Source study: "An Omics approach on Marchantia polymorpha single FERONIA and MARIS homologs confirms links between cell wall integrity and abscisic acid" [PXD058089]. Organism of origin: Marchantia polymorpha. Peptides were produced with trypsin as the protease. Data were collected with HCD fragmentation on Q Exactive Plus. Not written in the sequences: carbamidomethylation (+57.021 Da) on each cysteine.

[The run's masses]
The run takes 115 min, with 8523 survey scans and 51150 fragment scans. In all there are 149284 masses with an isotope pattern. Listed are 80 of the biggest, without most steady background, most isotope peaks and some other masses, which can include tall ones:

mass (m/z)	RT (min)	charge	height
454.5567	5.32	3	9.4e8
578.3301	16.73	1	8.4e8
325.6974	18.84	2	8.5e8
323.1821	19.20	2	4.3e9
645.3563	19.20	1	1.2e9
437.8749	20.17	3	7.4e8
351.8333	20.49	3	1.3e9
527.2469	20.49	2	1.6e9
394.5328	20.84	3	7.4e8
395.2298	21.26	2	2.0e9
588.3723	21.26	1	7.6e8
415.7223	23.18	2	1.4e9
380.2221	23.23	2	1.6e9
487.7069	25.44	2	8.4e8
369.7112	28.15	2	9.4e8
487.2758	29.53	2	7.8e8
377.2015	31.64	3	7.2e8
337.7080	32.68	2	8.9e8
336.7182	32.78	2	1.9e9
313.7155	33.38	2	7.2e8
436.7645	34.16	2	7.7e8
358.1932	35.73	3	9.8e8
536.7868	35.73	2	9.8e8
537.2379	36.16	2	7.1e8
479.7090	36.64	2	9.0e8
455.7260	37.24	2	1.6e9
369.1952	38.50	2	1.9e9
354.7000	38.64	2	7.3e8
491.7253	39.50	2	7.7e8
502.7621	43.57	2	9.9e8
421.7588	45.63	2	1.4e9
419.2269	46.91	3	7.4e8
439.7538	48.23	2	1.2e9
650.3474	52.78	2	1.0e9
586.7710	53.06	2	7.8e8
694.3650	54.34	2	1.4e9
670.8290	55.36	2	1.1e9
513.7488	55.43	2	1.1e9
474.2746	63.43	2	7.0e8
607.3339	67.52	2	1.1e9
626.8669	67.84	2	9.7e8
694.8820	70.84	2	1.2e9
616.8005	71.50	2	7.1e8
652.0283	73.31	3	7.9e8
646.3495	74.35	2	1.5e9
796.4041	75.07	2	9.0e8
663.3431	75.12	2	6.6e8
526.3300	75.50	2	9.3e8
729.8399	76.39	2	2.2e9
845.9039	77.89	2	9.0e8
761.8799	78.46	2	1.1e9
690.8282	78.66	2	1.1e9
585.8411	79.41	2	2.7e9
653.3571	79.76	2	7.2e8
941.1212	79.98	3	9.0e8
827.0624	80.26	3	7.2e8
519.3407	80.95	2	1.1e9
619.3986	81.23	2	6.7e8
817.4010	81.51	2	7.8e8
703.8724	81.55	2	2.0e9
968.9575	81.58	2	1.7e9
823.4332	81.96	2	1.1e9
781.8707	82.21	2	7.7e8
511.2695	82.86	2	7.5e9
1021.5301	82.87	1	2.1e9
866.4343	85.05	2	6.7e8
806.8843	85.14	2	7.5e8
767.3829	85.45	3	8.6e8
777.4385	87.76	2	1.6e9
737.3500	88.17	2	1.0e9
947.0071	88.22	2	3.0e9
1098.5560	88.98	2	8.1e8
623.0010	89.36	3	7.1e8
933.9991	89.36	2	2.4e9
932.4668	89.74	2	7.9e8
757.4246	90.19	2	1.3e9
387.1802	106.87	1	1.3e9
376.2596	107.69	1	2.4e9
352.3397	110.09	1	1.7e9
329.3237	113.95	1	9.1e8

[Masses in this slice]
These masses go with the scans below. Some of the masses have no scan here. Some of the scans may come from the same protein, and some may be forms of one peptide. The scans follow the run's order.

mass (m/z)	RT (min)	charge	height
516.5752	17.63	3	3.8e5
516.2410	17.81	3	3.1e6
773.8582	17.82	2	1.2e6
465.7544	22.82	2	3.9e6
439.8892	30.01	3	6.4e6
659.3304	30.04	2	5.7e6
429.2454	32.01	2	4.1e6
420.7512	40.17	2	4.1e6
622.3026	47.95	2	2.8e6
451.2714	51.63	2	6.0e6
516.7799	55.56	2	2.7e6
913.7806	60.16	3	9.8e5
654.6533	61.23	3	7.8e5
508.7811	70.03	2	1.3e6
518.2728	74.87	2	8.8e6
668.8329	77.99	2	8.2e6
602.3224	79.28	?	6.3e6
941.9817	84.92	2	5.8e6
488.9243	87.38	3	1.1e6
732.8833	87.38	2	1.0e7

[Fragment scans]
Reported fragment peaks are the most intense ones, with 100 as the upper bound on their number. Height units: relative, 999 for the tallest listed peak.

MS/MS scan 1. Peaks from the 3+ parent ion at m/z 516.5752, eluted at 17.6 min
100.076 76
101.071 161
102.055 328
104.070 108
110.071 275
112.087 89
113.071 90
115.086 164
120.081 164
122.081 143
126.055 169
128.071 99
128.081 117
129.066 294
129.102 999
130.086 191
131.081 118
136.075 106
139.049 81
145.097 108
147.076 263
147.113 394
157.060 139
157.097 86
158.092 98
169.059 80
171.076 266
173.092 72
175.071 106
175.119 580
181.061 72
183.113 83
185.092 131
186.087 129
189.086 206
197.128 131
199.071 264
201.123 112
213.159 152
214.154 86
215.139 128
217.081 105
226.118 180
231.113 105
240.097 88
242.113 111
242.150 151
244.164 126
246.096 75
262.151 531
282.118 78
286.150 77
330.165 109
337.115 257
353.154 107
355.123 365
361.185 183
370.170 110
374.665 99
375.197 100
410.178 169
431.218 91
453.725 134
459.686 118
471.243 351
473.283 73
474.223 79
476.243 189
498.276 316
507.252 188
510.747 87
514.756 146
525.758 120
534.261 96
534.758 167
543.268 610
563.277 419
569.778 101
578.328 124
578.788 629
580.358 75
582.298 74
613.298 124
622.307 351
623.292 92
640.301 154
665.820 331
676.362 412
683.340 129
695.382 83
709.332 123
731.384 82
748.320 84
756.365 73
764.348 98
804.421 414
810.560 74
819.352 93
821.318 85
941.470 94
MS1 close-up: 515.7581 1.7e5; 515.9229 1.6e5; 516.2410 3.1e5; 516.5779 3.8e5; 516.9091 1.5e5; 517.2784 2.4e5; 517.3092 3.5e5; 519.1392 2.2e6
Candidate sequences:
1. ESSSAGSHQLSTAER with an M+1 precursor (prob. 99%)
Peak annotations: y11²⁺ = 578.79 | y10²⁺ = 543.27 | y1 = 175.12 | y5 = 563.28 | y7 = 804.42 | y6 = 676.36 | y8²⁺ = 471.24 | y12²⁺ = 622.31 | y13²⁺ = 665.82 | a1 = 102.06 | Imm-H = 110.07 | b2-H2O = 199.07 | a2 = 189.09 | y4 = 476.24 | internal GSHQ = 410.18 | y10-NH3²⁺ = 534.76 | Imm-Q = 101.07 | y9²⁺ = 514.76 | y12-H2O²⁺ = 613.30 | y14²⁺ = 709.33 | internal SHQ = 353.15 | b2 = 217.08 | y11-H2O²⁺ = 569.78 | y3 = 375.20 | y1-NH3 = 158.09 | y10-H2O²⁺ = 534.26 | y8 = 941.47 | Imm-R-NH3 = 112.09 | internal GSH = 282.12 | y2-H2O = 286.15

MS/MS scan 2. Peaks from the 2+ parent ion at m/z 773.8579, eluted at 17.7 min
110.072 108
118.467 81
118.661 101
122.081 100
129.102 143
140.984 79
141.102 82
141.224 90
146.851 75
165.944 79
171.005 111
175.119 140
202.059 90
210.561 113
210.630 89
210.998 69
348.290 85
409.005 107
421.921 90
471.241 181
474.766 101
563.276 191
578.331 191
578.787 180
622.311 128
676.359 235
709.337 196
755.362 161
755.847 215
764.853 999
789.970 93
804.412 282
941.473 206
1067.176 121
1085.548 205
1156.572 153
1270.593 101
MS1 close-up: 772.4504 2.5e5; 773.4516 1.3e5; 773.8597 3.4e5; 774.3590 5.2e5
Candidate sequences:
1. ESSSAGSHQLSTAER (prob. 99%)
Peak annotations: prec-H2O²⁺ = 764.85 | y7 = 804.41 | y6 = 676.36 | y8 = 941.47 | y10 = 1085.55 | y14²⁺ = 709.34 | y5 = 563.28 | y8²⁺ = 471.24 | y11²⁺ = 578.79 | y11 = 1156.57 | y1 = 175.12 | y12²⁺ = 622.31 | Imm-H = 110.07

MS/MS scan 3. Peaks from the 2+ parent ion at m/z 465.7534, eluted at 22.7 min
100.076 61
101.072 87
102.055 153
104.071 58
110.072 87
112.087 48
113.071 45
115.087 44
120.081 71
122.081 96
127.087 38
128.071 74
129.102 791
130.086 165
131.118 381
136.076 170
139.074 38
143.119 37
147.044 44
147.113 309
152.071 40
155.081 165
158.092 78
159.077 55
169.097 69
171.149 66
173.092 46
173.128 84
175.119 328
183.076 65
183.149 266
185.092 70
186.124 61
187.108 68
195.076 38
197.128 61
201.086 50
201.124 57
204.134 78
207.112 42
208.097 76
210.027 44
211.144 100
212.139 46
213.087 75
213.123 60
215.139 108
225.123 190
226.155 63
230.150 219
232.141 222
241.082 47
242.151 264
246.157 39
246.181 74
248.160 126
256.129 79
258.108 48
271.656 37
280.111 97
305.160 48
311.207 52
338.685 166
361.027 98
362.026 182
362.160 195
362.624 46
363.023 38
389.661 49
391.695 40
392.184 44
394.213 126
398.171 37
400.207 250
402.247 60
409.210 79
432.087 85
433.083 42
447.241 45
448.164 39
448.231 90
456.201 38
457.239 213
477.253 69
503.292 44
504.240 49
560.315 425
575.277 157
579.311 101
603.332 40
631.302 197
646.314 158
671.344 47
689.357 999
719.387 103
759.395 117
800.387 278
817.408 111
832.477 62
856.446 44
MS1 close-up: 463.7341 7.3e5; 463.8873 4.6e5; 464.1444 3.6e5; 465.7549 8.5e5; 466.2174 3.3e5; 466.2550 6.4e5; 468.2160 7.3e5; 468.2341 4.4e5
Candidate sequences:
1. LQEGTNIR (prob. 90%)
Peak annotations: y6 = 689.36 | y5 = 560.32 | y1 = 175.12 | y7-NH3 = 800.39 | b2 = 242.15 | y7-H2O²⁺ = 400.21 | prec-NH3²⁺ = 457.24 | b2-NH3 = 225.12 | Imm-E = 102.06 | y7 = 817.41 | Imm-Q = 101.07 | y7²⁺ = 409.21 | y1-NH3 = 158.09 | y3 = 402.25 | Imm-R-NH3 = 112.09 | y6-H2O = 671.34 | y4 = 503.29 | y5-H2O²⁺ = 271.66

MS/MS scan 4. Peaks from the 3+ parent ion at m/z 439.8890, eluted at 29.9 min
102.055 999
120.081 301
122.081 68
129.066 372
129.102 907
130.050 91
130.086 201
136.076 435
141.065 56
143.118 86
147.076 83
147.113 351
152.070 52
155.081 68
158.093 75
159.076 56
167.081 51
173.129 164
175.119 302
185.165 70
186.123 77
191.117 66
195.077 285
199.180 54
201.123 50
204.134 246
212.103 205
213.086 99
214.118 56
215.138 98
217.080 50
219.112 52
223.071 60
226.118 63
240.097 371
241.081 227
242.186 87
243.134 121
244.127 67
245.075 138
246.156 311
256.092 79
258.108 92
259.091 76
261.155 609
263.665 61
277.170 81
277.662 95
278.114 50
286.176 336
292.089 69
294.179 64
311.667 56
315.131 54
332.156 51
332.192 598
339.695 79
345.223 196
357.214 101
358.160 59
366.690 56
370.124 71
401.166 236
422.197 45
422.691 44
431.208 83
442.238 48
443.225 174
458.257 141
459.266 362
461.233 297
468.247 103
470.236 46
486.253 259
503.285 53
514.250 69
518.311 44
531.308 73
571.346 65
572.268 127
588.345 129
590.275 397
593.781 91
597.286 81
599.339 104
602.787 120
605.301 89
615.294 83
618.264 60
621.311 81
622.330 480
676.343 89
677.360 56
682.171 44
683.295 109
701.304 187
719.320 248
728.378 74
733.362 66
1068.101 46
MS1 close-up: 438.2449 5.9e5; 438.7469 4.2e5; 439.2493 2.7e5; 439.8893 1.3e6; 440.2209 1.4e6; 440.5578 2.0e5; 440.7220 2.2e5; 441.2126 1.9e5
Candidate sequences:
1. IKDEIEEEAGGK (prob. 99%)
Peak annotations: Imm-E = 102.06 | y1-H2O = 129.10 | y3 = 261.16 | y4 = 332.19 | y6 = 590.28 | internal EAG-H2O = 240.10 | y1 = 147.11 | y5 = 461.23 | b4 = 486.25 | y7 = 719.32 | y2 = 204.13 | y1-NH3 = 130.09 | y7-H2O = 701.30 | y5-H2O = 443.23 | a4 = 458.26 | y6-H2O = 572.27 | y11²⁺ = 602.79 | b5 = 599.34 | b4-H2O = 468.25 | b3 = 357.21 | internal EAG = 258.11 | y11-H2O²⁺ = 593.78 | b2 = 242.19 | y2-H2O = 186.12 | b6 = 728.38 | y3-NH3 = 244.13 | a5 = 571.35 | internal DEI = 358.16 | internal EAGG = 315.13

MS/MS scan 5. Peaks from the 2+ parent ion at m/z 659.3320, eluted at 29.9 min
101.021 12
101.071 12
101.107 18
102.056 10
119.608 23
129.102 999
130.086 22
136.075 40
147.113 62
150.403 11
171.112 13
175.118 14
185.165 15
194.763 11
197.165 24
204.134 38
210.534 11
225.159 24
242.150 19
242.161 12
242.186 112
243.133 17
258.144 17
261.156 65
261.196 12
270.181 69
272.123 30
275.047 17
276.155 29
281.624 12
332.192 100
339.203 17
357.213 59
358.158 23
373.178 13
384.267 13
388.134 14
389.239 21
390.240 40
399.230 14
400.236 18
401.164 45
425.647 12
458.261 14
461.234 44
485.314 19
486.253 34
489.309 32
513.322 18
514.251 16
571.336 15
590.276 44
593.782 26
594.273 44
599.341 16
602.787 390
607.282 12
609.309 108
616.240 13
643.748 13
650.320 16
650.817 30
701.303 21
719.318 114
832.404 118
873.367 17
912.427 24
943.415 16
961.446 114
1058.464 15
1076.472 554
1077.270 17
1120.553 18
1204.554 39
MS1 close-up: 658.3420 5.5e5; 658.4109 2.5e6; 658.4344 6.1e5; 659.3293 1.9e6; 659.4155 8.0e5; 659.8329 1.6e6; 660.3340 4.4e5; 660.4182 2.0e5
Same neutral mass as scan 4, at another charge and at about the same time. Recurring here: scan 4's y1, y2, y3, y4, y5, y6, y7 and y11²⁺.
Candidate sequences:
1. IKDEIEEEAGGK (prob. 99%)
Peak annotations: y1-H2O = 129.10 | y10 = 1076.47 | y11²⁺ = 602.79 | y8 = 832.40 | y7 = 719.32 | y9 = 961.45 | b2 = 242.19 | y4 = 332.19 | y3 = 261.16 | y1 = 147.11 | b3 = 357.21 | y11-NH3²⁺ = 594.27 | y6 = 590.28 | y5 = 461.23 | y2 = 204.13 | b4 = 486.25 | prec-NH3²⁺ = 650.82 | y11-H2O²⁺ = 593.78 | b2-NH3 = 225.16 | internal DEI = 358.16 | y1-NH3 = 130.09 | y7-H2O = 701.30 | Imm-K = 101.11 | internal EI = 243.13 | b3-H2O = 339.20 | b5 = 599.34 | prec-H2O²⁺ = 650.32 | y10-H2O = 1058.46 | a4 = 458.26 | internal EEE = 388.13 | Imm-E = 102.06

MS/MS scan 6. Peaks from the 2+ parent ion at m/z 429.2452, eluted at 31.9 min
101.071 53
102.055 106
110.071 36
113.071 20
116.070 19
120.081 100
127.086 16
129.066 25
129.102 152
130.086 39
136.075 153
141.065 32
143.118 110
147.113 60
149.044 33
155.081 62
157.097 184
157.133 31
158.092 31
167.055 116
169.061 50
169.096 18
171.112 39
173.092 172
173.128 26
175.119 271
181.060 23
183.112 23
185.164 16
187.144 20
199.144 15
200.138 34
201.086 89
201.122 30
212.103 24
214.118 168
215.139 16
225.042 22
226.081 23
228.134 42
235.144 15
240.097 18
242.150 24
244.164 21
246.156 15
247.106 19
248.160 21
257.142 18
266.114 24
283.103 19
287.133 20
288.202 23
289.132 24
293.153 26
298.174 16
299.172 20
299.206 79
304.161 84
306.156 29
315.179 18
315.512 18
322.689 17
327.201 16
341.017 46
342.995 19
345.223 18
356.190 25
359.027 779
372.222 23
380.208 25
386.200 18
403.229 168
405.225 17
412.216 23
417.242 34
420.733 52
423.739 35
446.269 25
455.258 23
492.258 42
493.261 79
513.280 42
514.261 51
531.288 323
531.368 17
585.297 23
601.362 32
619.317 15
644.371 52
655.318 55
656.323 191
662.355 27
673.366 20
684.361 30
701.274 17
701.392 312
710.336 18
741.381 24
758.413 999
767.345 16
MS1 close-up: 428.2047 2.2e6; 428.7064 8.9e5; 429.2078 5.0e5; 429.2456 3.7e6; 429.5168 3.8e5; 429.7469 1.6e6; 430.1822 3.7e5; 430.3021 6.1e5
Candidate sequences:
1. VGGLQVER (prob. 99%)
Peak annotations: y7 = 758.41 | y4 = 531.29 | y6 = 701.39 | y1 = 175.12 | b2 = 157.10 | y3 = 403.23 | b3 = 214.12 | a2 = 129.10 | internal GL-CO = 143.12 | Imm-E = 102.06 | y2 = 304.16 | a4 = 299.21 | Imm-Q = 101.07 | y5 = 644.37 | prec-NH3²⁺ = 420.73 | y4-NH3 = 514.26 | internal QV = 228.13 | y4-H2O = 513.28 | internal GL = 171.11 | internal QV-CO = 200.14 | y1-NH3 = 158.09 | y6-NH3 = 684.36 | internal GGLQ = 356.19 | internal LQ = 242.15 | y7-NH3 = 741.38 | b5 = 455.26 | internal GLQ = 299.17 | y2-NH3 = 287.13 | y3-NH3 = 386.20 | y4-H2O²⁺ = 257.14 | y5²⁺ = 322.69 | b4 = 327.20

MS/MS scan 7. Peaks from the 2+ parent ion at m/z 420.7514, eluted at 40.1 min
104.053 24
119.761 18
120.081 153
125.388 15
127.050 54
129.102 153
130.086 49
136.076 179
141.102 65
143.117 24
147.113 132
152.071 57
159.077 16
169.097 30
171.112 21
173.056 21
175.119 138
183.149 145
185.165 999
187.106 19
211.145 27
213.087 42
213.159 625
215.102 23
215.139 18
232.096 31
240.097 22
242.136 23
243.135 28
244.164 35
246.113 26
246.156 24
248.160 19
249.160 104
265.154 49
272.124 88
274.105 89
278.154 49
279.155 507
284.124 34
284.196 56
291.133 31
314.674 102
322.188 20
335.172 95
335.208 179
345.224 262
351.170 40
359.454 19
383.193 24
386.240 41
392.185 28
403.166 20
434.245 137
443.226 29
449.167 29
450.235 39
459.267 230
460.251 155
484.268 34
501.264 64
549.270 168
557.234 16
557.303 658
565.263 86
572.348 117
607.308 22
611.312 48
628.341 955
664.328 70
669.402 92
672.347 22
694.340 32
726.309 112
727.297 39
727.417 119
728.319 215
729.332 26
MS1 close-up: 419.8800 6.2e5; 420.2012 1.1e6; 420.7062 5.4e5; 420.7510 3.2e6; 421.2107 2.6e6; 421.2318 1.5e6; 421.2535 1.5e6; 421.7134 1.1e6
Candidate sequences:
1. LVAPDVAR (prob. 99%)
Peak annotations: a2 = 185.17 | y6 = 628.34 | y5 = 557.30 | b2 = 213.16 | y5²⁺ = 279.16 | y3 = 345.22 | y4 = 460.25 | y1 = 175.12 | y6²⁺ = 314.67 | internal AP-CO = 141.10 | b3 = 284.20 | y6-NH3 = 611.31 | internal PD = 213.09 | internal APD = 284.12 | internal AP = 169.10 | y4-NH3 = 443.23 | y2 = 246.16 | internal VA-CO = 143.12 | internal VAPD = 383.19 | internal DV = 215.10 | internal VA = 171.11 | internal DV-CO = 187.11

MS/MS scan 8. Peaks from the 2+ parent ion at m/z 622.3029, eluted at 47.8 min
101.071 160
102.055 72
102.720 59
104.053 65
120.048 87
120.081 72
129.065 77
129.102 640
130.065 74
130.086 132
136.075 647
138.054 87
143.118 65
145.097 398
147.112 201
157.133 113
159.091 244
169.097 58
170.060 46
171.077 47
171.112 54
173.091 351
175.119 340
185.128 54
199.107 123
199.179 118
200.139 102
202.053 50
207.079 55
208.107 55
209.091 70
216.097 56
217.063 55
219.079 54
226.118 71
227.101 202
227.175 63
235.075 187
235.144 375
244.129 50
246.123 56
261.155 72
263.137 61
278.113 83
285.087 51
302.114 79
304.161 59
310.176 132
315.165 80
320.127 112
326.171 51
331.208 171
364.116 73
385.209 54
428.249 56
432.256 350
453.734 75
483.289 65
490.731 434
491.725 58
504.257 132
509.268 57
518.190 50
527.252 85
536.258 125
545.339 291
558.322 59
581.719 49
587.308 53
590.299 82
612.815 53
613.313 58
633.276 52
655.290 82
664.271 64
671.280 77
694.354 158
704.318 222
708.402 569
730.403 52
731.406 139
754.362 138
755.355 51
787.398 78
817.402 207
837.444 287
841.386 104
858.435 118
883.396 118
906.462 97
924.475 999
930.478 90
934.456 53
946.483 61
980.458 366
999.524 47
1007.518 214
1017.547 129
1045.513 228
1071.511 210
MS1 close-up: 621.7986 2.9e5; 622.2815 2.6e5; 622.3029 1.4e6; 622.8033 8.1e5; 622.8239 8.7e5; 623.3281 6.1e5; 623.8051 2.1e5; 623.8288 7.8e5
Candidate sequences:
1. TAM(+15.99)SEYLTGVR (prob. 99%)
Peak annotations: y8 = 924.48 | Imm-Y = 136.08 | y6 = 708.40 | a2 = 145.10 | b2 = 173.09 | y4 = 432.26 | y1 = 175.12 | y5 = 545.34 | y7 = 837.44 | y9-CH4SO = 1007.52 | y9 = 1071.51 | y3 = 331.21 | y9-CH4SO²⁺ = 504.26 | y9²⁺ = 536.26 | b3 = 320.13 | y8-H2O = 906.46 | y9-H2O²⁺ = 527.25 | prec-CH4SO²⁺ = 590.30 | b3-H2O = 302.11 | y8-H2O²⁺ = 453.73 | internal M(+15.99)SE = 364.12 | Imm-E = 102.06 | Imm-M = 104.05 | b5-H2O = 518.19
Probably mixed in: AKDLLAEAEER [z=2] - b2 = 200.14 | y2 = 304.16 | b3 = 315.17 | b4 = 428.25 | y6 = 704.32 | y7 = 817.40 | y9 = 1045.51

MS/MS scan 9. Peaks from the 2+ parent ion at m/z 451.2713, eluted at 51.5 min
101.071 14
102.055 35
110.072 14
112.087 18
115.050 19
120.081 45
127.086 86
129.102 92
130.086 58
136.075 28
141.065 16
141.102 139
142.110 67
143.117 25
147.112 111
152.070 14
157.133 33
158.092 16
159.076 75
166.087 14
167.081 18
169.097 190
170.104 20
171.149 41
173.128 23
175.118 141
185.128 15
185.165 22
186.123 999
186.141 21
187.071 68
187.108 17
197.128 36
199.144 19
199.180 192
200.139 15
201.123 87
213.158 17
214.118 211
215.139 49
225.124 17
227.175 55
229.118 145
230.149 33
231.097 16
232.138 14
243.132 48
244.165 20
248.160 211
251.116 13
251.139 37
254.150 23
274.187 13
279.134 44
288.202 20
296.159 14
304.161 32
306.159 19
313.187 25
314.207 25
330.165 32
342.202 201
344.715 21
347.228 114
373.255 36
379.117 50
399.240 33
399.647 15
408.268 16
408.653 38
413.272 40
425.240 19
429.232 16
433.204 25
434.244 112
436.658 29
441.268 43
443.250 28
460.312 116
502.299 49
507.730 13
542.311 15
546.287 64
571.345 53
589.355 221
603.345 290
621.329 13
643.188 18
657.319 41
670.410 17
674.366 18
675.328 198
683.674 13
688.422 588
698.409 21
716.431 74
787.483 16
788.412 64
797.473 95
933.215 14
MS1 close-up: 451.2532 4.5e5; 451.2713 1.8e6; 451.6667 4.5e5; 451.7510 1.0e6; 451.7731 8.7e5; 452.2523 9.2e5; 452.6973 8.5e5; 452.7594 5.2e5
Candidate sequences:
1. NVVELVTK (prob. 99%)
Peak annotations: a2 = 186.12 | y6 = 688.42 | y5 = 589.36 | b2 = 214.12 | y2 = 248.16 | internal VEL = 342.20 | internal VE = 229.12 | y4 = 460.31 | y3 = 347.23 | y1 = 147.11 | y1-H2O = 129.10 | internal VT = 201.12 | y1-NH3 = 130.09 | y5-H2O = 571.35 | internal EL-CO = 215.14 | internal EL = 243.13 | internal VVEL = 441.27 | internal VV-CO = 171.15 | Imm-E = 102.06 | y2-H2O = 230.15 | internal ELVT = 443.25 | b3 = 313.19 | internal LVT = 314.21 | internal VT-CO = 173.13 | internal LV-CO = 185.17 | y6²⁺ = 344.72 | internal VV = 199.14 | internal EL-H2O = 225.12 | internal LV = 213.16 | y6-H2O = 670.41 | y7 = 787.48 | b3-NH3 = 296.16
Probably mixed in: DAITEVVR [z=2] - y1 = 175.12 | b2 = 187.07 | y2 = 274.19 | y3 = 373.26 | y4 = 502.30 | y5 = 603.35 | y6 = 716.43

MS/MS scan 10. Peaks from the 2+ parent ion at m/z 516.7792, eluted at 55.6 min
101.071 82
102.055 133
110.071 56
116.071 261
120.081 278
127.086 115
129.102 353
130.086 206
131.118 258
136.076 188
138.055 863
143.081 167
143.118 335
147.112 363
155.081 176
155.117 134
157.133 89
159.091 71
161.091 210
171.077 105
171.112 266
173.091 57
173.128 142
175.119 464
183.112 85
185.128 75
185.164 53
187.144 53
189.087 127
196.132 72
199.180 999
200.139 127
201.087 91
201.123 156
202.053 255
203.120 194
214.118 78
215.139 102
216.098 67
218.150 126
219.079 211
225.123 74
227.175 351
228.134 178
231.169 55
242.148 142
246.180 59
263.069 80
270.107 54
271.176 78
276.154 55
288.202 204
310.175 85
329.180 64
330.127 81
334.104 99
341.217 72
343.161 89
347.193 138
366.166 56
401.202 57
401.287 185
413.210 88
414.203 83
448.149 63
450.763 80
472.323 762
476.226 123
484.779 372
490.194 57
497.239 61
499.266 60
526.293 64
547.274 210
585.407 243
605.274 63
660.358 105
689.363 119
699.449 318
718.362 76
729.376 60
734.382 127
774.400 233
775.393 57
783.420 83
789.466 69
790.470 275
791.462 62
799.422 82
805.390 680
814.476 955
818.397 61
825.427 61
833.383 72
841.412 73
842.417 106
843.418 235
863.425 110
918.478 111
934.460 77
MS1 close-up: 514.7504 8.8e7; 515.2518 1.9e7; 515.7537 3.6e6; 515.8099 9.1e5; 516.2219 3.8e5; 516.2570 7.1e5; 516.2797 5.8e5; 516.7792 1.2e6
Candidate sequences:
1. AM(+15.99)DNIAILR (prob. 99%)
Peak annotations: y7 = 814.48 | y4 = 472.32 | y1 = 175.12 | prec-CH4SO²⁺ = 484.78 | y6 = 699.45 | y5 = 585.41 | b2 = 219.08 | y2 = 288.20 | y3 = 401.29 | b2-CH4SO = 155.08 | b3 = 334.10 | internal DNI = 343.16 | y2-NH3 = 271.18 | b8-NH3 = 841.41 | b4 = 448.15 | internal M(+15.99)DNI = 490.19 | b3-CH4SO = 270.11

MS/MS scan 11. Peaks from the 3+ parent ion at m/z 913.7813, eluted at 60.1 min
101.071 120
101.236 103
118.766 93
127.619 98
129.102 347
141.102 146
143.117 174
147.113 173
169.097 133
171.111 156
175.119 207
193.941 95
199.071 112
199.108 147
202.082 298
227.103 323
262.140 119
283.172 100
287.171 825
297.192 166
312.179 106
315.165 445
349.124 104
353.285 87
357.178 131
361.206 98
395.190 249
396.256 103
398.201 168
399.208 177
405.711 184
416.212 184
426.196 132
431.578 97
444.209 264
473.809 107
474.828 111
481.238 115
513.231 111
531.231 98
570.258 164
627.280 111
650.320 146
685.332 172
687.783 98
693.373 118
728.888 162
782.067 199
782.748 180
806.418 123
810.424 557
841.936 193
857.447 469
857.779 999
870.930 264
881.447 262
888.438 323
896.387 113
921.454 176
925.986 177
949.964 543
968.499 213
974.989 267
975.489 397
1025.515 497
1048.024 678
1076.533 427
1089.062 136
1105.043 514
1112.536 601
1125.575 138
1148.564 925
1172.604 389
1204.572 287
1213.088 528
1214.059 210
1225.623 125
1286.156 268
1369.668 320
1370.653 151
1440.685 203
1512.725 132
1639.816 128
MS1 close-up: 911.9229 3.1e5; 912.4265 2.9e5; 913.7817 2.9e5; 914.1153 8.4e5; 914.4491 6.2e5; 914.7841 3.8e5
Candidate sequences:
1. SGGIESGGPVGTTGAAAGSLSGGTPSQVSHR (prob. 99%)
Peak annotations: y26²⁺ = 1148.56 | a4 = 287.17 | y23²⁺ = 1048.02 | y11 = 1112.54 | y7 = 810.42 | y21²⁺ = 949.96 | y27²⁺ = 1213.09 | y25²⁺ = 1105.04 | y10 = 1025.52 | b4 = 315.17 | y24²⁺ = 1076.53 | y14 = 1369.67 | b3 = 202.08 | y27-NH3²⁺ = 1204.57 | y19²⁺ = 870.93 | b5 = 444.21 | y9 = 968.50 | y1 = 175.12 | y7²⁺ = 405.71 | a5 = 416.21 | y3 = 399.21 | y20²⁺ = 921.45 | internal GI-CO = 143.12 | y14²⁺ = 685.33 | b7-H2O = 570.26 | internal GI = 171.11 | b17 = 1370.65 | internal TP = 199.11 | b5-H2O = 426.20 | y18 = 1639.82 | y12 = 1225.62 | Imm-Q = 101.07 | b8-H2O = 627.28 | b6-H2O = 513.23 | y2 = 312.18 | b6 = 531.23

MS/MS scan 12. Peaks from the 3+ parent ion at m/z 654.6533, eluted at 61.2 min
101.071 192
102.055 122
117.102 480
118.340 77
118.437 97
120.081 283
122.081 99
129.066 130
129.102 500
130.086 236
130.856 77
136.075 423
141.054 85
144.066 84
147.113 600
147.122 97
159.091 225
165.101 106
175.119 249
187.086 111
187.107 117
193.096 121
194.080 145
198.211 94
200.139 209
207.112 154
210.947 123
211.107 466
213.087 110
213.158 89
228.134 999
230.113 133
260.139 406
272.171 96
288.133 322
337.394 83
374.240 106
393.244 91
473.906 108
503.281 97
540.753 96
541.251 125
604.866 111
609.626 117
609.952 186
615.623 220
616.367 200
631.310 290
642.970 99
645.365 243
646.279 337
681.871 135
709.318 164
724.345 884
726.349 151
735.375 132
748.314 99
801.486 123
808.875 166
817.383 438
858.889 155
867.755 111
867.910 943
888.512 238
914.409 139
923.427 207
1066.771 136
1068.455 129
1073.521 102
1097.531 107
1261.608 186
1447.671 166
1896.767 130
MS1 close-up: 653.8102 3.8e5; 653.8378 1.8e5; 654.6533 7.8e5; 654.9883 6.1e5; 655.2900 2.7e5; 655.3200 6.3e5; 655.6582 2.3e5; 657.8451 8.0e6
Candidate sequences:
1. VQTWGEDEESGKLENLK (prob. 99%)
Peak annotations: b2 = 228.13 | y15²⁺ = 867.91 | y13²⁺ = 724.35 | y1 = 147.11 | y1-H2O = 129.10 | b2-NH3 = 211.11 | y14²⁺ = 817.38 | internal TW-CO = 260.14 | internal TW = 288.13 | y11²⁺ = 631.31 | y8 = 888.51 | y1-NH3 = 130.09 | Imm-W = 159.09 | a2 = 200.14 | y16-NH3²⁺ = 923.43 | y5 = 616.37 | Imm-Q = 101.07 | y11 = 1261.61 | y14-NH3²⁺ = 808.88 | y13 = 1447.67 | internal QT = 230.11 | y7 = 801.49 | Imm-E = 102.06 | y3 = 374.24 | y4 = 503.28

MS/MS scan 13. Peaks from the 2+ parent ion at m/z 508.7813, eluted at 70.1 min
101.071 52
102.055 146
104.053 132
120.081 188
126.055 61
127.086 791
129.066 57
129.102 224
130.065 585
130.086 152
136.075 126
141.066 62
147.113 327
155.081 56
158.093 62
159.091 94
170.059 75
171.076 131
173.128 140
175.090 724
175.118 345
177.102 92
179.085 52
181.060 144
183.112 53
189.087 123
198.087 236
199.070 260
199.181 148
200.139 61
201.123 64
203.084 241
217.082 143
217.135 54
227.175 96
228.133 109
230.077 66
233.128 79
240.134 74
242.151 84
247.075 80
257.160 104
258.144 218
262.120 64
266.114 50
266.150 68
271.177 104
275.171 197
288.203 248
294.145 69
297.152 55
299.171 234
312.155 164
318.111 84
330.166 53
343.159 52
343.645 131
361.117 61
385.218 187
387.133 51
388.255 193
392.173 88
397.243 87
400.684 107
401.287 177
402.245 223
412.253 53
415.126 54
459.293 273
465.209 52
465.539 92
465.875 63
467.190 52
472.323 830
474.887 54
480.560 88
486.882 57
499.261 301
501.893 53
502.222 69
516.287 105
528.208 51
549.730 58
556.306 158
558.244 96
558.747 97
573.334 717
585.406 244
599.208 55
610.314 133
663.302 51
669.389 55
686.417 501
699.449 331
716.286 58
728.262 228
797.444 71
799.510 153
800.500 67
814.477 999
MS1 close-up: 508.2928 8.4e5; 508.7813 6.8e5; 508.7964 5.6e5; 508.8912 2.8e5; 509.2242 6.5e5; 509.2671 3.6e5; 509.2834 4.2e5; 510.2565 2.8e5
Compared with scan 10, this peptide measures about 16.00 Da lighter. The peaks in common include scan 10's y1, y2, y3, y4, y5, y6 and y7. Shifted by that mass: scan 10's b2 to 203.08, b3 to 318.11.
Candidate sequences:
1. AMDNIAILR (prob. 99%)
Peak annotations: y7 = 814.48 | y4 = 472.32 | a2 = 175.09 | y1 = 175.12 | y6 = 699.45 | y2 = 288.20 | y5 = 585.41 | b2 = 203.08 | internal NIA = 299.17 | y3 = 401.29 | Imm-M = 104.05 | y2-NH3 = 271.18 | b3 = 318.11 | y7-NH3 = 797.44 | y1-NH3 = 158.09 | internal MDN = 361.12 | b4-NH3 = 415.13 | internal NIAI = 412.25 | internal DNI = 343.16 | b5-NH3 = 528.21
Probably mixed in: ESLLNALQK [z=2] - y1 = 147.11 | b2 = 217.08 | y2 = 275.17 | b3 = 330.17 | y3 = 388.26 | y4 = 459.29 | y5 = 573.33 | y6 = 686.42

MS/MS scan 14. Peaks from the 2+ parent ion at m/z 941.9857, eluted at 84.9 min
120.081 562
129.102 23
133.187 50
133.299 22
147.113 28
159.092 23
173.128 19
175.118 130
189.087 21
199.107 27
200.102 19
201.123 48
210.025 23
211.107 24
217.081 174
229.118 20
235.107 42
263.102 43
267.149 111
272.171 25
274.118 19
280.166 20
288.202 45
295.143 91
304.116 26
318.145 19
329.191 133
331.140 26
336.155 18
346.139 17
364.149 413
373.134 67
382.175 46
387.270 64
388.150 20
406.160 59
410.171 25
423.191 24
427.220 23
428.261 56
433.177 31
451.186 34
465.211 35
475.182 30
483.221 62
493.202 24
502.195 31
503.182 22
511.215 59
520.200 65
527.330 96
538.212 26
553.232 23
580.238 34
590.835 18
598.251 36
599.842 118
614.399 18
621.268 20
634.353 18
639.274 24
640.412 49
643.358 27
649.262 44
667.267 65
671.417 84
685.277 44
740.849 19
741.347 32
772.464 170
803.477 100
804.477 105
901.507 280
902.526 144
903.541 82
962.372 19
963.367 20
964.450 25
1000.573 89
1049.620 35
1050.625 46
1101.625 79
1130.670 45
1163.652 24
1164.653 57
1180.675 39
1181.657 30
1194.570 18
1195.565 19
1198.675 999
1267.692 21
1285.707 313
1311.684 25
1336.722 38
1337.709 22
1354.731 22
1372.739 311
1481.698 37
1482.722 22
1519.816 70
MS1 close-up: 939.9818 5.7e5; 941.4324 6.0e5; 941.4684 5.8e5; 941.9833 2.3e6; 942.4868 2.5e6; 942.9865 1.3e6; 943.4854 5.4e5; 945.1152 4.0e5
Candidate sequences:
1. TDFFSSPTVETGNIVIR (prob. 99%)
Peak annotations: y11 = 1198.68 | Imm-F = 120.08 | b3 = 364.15 | y12 = 1285.71 | y13 = 1372.74 | y8 = 901.51 | b2 = 217.08 | y7 = 772.46 | y1 = 175.12 | y11²⁺ = 599.84 | internal FF-CO = 267.15 | internal FF = 295.14 | y9 = 1000.57 | y6 = 671.42 | y10 = 1101.63 | y14 = 1519.82 | b6-H2O = 667.27 | y3 = 387.27 | a4 = 483.22 | b4 = 511.22 | internal TV = 201.12 | internal FFS = 382.18 | y2 = 288.20 | b6 = 685.28 | internal DF = 263.10 | internal FS = 235.11 | y11-H2O = 1180.68 | b5 = 598.25 | b5-H2O = 580.24 | y11-NH3 = 1181.66 | y12²⁺ = 643.36 | internal PT = 199.11 | internal DFF = 410.17 | internal VE-H2O = 211.11 | b4-H2O = 493.20 | internal PTVE = 427.22 | y13-H2O = 1354.73 | a2 = 189.09 | y12-H2O = 1267.69 | internal VE = 229.12 | internal TV-CO = 173.13 | y5 = 614.40 | y11-H2O²⁺ = 590.84 | y12-H2O²⁺ = 634.35 | a3 = 336.16 | b3-H2O = 346.14

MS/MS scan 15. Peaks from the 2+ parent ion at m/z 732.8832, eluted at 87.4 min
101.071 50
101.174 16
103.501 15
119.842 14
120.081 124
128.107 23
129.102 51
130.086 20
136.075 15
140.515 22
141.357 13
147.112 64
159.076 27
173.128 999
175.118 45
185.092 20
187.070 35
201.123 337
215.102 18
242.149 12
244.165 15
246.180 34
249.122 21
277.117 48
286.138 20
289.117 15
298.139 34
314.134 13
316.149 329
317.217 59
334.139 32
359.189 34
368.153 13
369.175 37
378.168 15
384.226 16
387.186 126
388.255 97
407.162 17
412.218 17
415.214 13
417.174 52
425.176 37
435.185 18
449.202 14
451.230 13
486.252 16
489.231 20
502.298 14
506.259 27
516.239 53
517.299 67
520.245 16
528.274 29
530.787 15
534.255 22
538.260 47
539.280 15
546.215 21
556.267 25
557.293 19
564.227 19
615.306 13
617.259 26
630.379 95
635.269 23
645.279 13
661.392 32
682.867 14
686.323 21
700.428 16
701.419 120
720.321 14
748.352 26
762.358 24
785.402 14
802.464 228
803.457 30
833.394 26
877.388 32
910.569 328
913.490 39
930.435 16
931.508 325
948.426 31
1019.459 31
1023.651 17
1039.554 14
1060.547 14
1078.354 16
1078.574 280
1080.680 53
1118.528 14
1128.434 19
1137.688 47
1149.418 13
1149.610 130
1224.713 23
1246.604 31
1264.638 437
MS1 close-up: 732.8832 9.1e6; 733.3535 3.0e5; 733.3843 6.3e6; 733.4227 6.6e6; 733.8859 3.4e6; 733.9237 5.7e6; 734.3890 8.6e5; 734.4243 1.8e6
Candidate sequences:
1. TVDAFETALEAAVK (prob. 99%)
Peak annotations: a2 = 173.13 | y12 = 1264.64 | b2 = 201.12 | b3 = 316.15 | y9 = 931.51 | y10 = 1078.57 | y8 = 802.46 | y11 = 1149.61 | b4 = 387.19 | Imm-F = 120.08 | y7 = 701.42 | y4 = 388.26 | y6 = 630.38 | y5 = 517.30 | y1 = 147.11 | y3 = 317.22 | b5-H2O = 516.24 | y1-H2O = 129.10 | internal FE = 277.12 | y9-H2O = 913.49 | b4-H2O = 369.18 | internal DA = 187.07 | y2 = 246.18 | b3-H2O = 298.14 | a4 = 359.19 | internal DAF = 334.14 | internal DA-CO = 159.08 | a5 = 506.26 | b5 = 534.26 | internal FE-CO = 249.12 | y1-NH3 = 130.09 | internal VDA = 286.14 | internal VD = 215.10 | y10-H2O²⁺ = 530.79 | internal FET = 378.17 | internal AFET = 449.20 | internal AAV = 242.15

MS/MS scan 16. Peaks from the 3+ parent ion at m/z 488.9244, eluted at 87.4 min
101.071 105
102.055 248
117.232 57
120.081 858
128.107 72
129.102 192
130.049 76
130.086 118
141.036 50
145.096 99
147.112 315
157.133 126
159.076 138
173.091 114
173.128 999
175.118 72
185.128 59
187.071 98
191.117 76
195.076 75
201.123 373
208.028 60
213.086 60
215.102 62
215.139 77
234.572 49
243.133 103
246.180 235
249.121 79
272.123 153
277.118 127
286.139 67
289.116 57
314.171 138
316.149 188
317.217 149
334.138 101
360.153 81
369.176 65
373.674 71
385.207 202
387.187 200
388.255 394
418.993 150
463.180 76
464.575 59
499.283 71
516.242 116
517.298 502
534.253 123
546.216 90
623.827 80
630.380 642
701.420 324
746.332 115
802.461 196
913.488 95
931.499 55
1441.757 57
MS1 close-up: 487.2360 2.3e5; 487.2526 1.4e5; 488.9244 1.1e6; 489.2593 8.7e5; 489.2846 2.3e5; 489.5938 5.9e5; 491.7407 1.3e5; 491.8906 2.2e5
Same neutral mass as scan 15, in a different charge state and at about the same time. The peaks in common include scan 15's y2, y3, y4, y5, y6, y7, y8 and y9.
Candidate sequences:
1. TVDAFETALEAAVK (prob. 99%)
Peak annotations: a2 = 173.13 | Imm-F = 120.08 | y6 = 630.38 | y5 = 517.30 | y4 = 388.26 | b2 = 201.12 | y7 = 701.42 | y1 = 147.11 | Imm-E = 102.06 | y2 = 246.18 | internal ALEA = 385.21 | b4 = 387.19 | y8 = 802.46 | y1-H2O = 129.10 | b3 = 316.15 | internal EAA = 272.12 | y3 = 317.22 | internal ALE = 314.17 | internal DA-CO = 159.08 | internal FE = 277.12 | internal AL-CO = 157.13 | b5 = 534.25 | y1-NH3 = 130.09 | b5-H2O = 516.24 | b7-H2O = 746.33 | internal TA = 173.09 | internal LE = 243.13 | internal DAF = 334.14 | internal TA-CO = 145.10 | internal DA = 187.07 | y9-H2O = 913.49 | internal FE-CO = 249.12 | internal LE-CO = 215.14 | internal DAFE = 463.18 | y5-H2O = 499.28 | internal VDA = 286.14 | b4-H2O = 369.18 | internal VD = 215.10 | internal AL = 185.13 | y9 = 931.50

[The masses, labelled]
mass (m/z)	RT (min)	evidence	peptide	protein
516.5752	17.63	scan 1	ESSSAGSHQLSTAER with an M+1 precursor	E3 UFM1-protein ligase 1 homolog (A0A176VJP9)
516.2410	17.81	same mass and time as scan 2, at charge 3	ESSSAGSHQLSTAER	E3 UFM1-protein ligase 1 homolog (A0A176VJP9)
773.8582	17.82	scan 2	ESSSAGSHQLSTAER	E3 UFM1-protein ligase 1 homolog (A0A176VJP9)
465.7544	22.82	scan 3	LQEGTNIR	-
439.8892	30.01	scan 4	IKDEIEEEAGGK	E3 UFM1-protein ligase 1 homolog (A0A176VJP9)
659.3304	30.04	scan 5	IKDEIEEEAGGK	E3 UFM1-protein ligase 1 homolog (A0A176VJP9)
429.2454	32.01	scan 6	VGGLQVER	Fe2OG dioxygenase domain-containing protein (A0A176WLI5)
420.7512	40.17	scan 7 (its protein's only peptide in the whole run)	LVAPDVAR	Bifunctional lysine-specific demethylase and histidyl-hydroxylase (A0A176VMV2) (rests on one peptide)
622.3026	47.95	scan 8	TAM(+15.99)SEYLTGVR	Fe2OG dioxygenase domain-containing protein (A0A176WLI5)
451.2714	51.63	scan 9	NVVELVTK	E3 UFM1-protein ligase 1 homolog (A0A176VJP9)
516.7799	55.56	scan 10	AM(+15.99)DNIAILR	heme oxygenase (biliverdin-producing) (A0A176VTB3)
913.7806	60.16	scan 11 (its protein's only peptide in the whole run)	SGGIESGGPVGTTGAAAGSLSGGTPSQVSHR	RING-type E3 ubiquitin transferase (A0A176WA75) (rests on one peptide)
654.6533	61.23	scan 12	VQTWGEDEESGKLENLK	heme oxygenase (biliverdin-producing) (A0A176VTB3)
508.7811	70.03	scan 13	AMDNIAILR	heme oxygenase (biliverdin-producing) (A0A176VTB3)
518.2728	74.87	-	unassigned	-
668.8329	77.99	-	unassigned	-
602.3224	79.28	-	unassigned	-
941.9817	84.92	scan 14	TDFFSSPTVETGNIVIR	Fe2OG dioxygenase domain-containing protein (A0A176WLI5)
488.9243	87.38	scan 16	TVDAFETALEAAVK	E3 UFM1-protein ligase 1 homolog (A0A176VJP9)
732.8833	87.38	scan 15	TVDAFETALEAAVK	E3 UFM1-protein ligase 1 homolog (A0A176VJP9)

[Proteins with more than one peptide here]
- Scans 1, 2, 4, 5, 9, 15 and 16: 4 peptides of E3 UFM1-protein ligase 1 homolog (AXG93_4012s1090, A0A176VJP9). These scans cover residues 28-35, 455-466, 645-659 and 686-699 of its 836 residues.
- Scans 6, 8 and 14: 3 peptides of Fe2OG dioxygenase domain-containing protein (AXG93_1200s1050, A0A176WLI5). These scans cover residues 180-190, 208-224 and 257-264 of its 375 residues.
- Scans 10, 12 and 13: 2 peptides of heme oxygenase (biliverdin-producing) (AXG93_1660s1130, A0A176VTB3). These scans cover residues 148-164 and 358-366 of its 437 residues.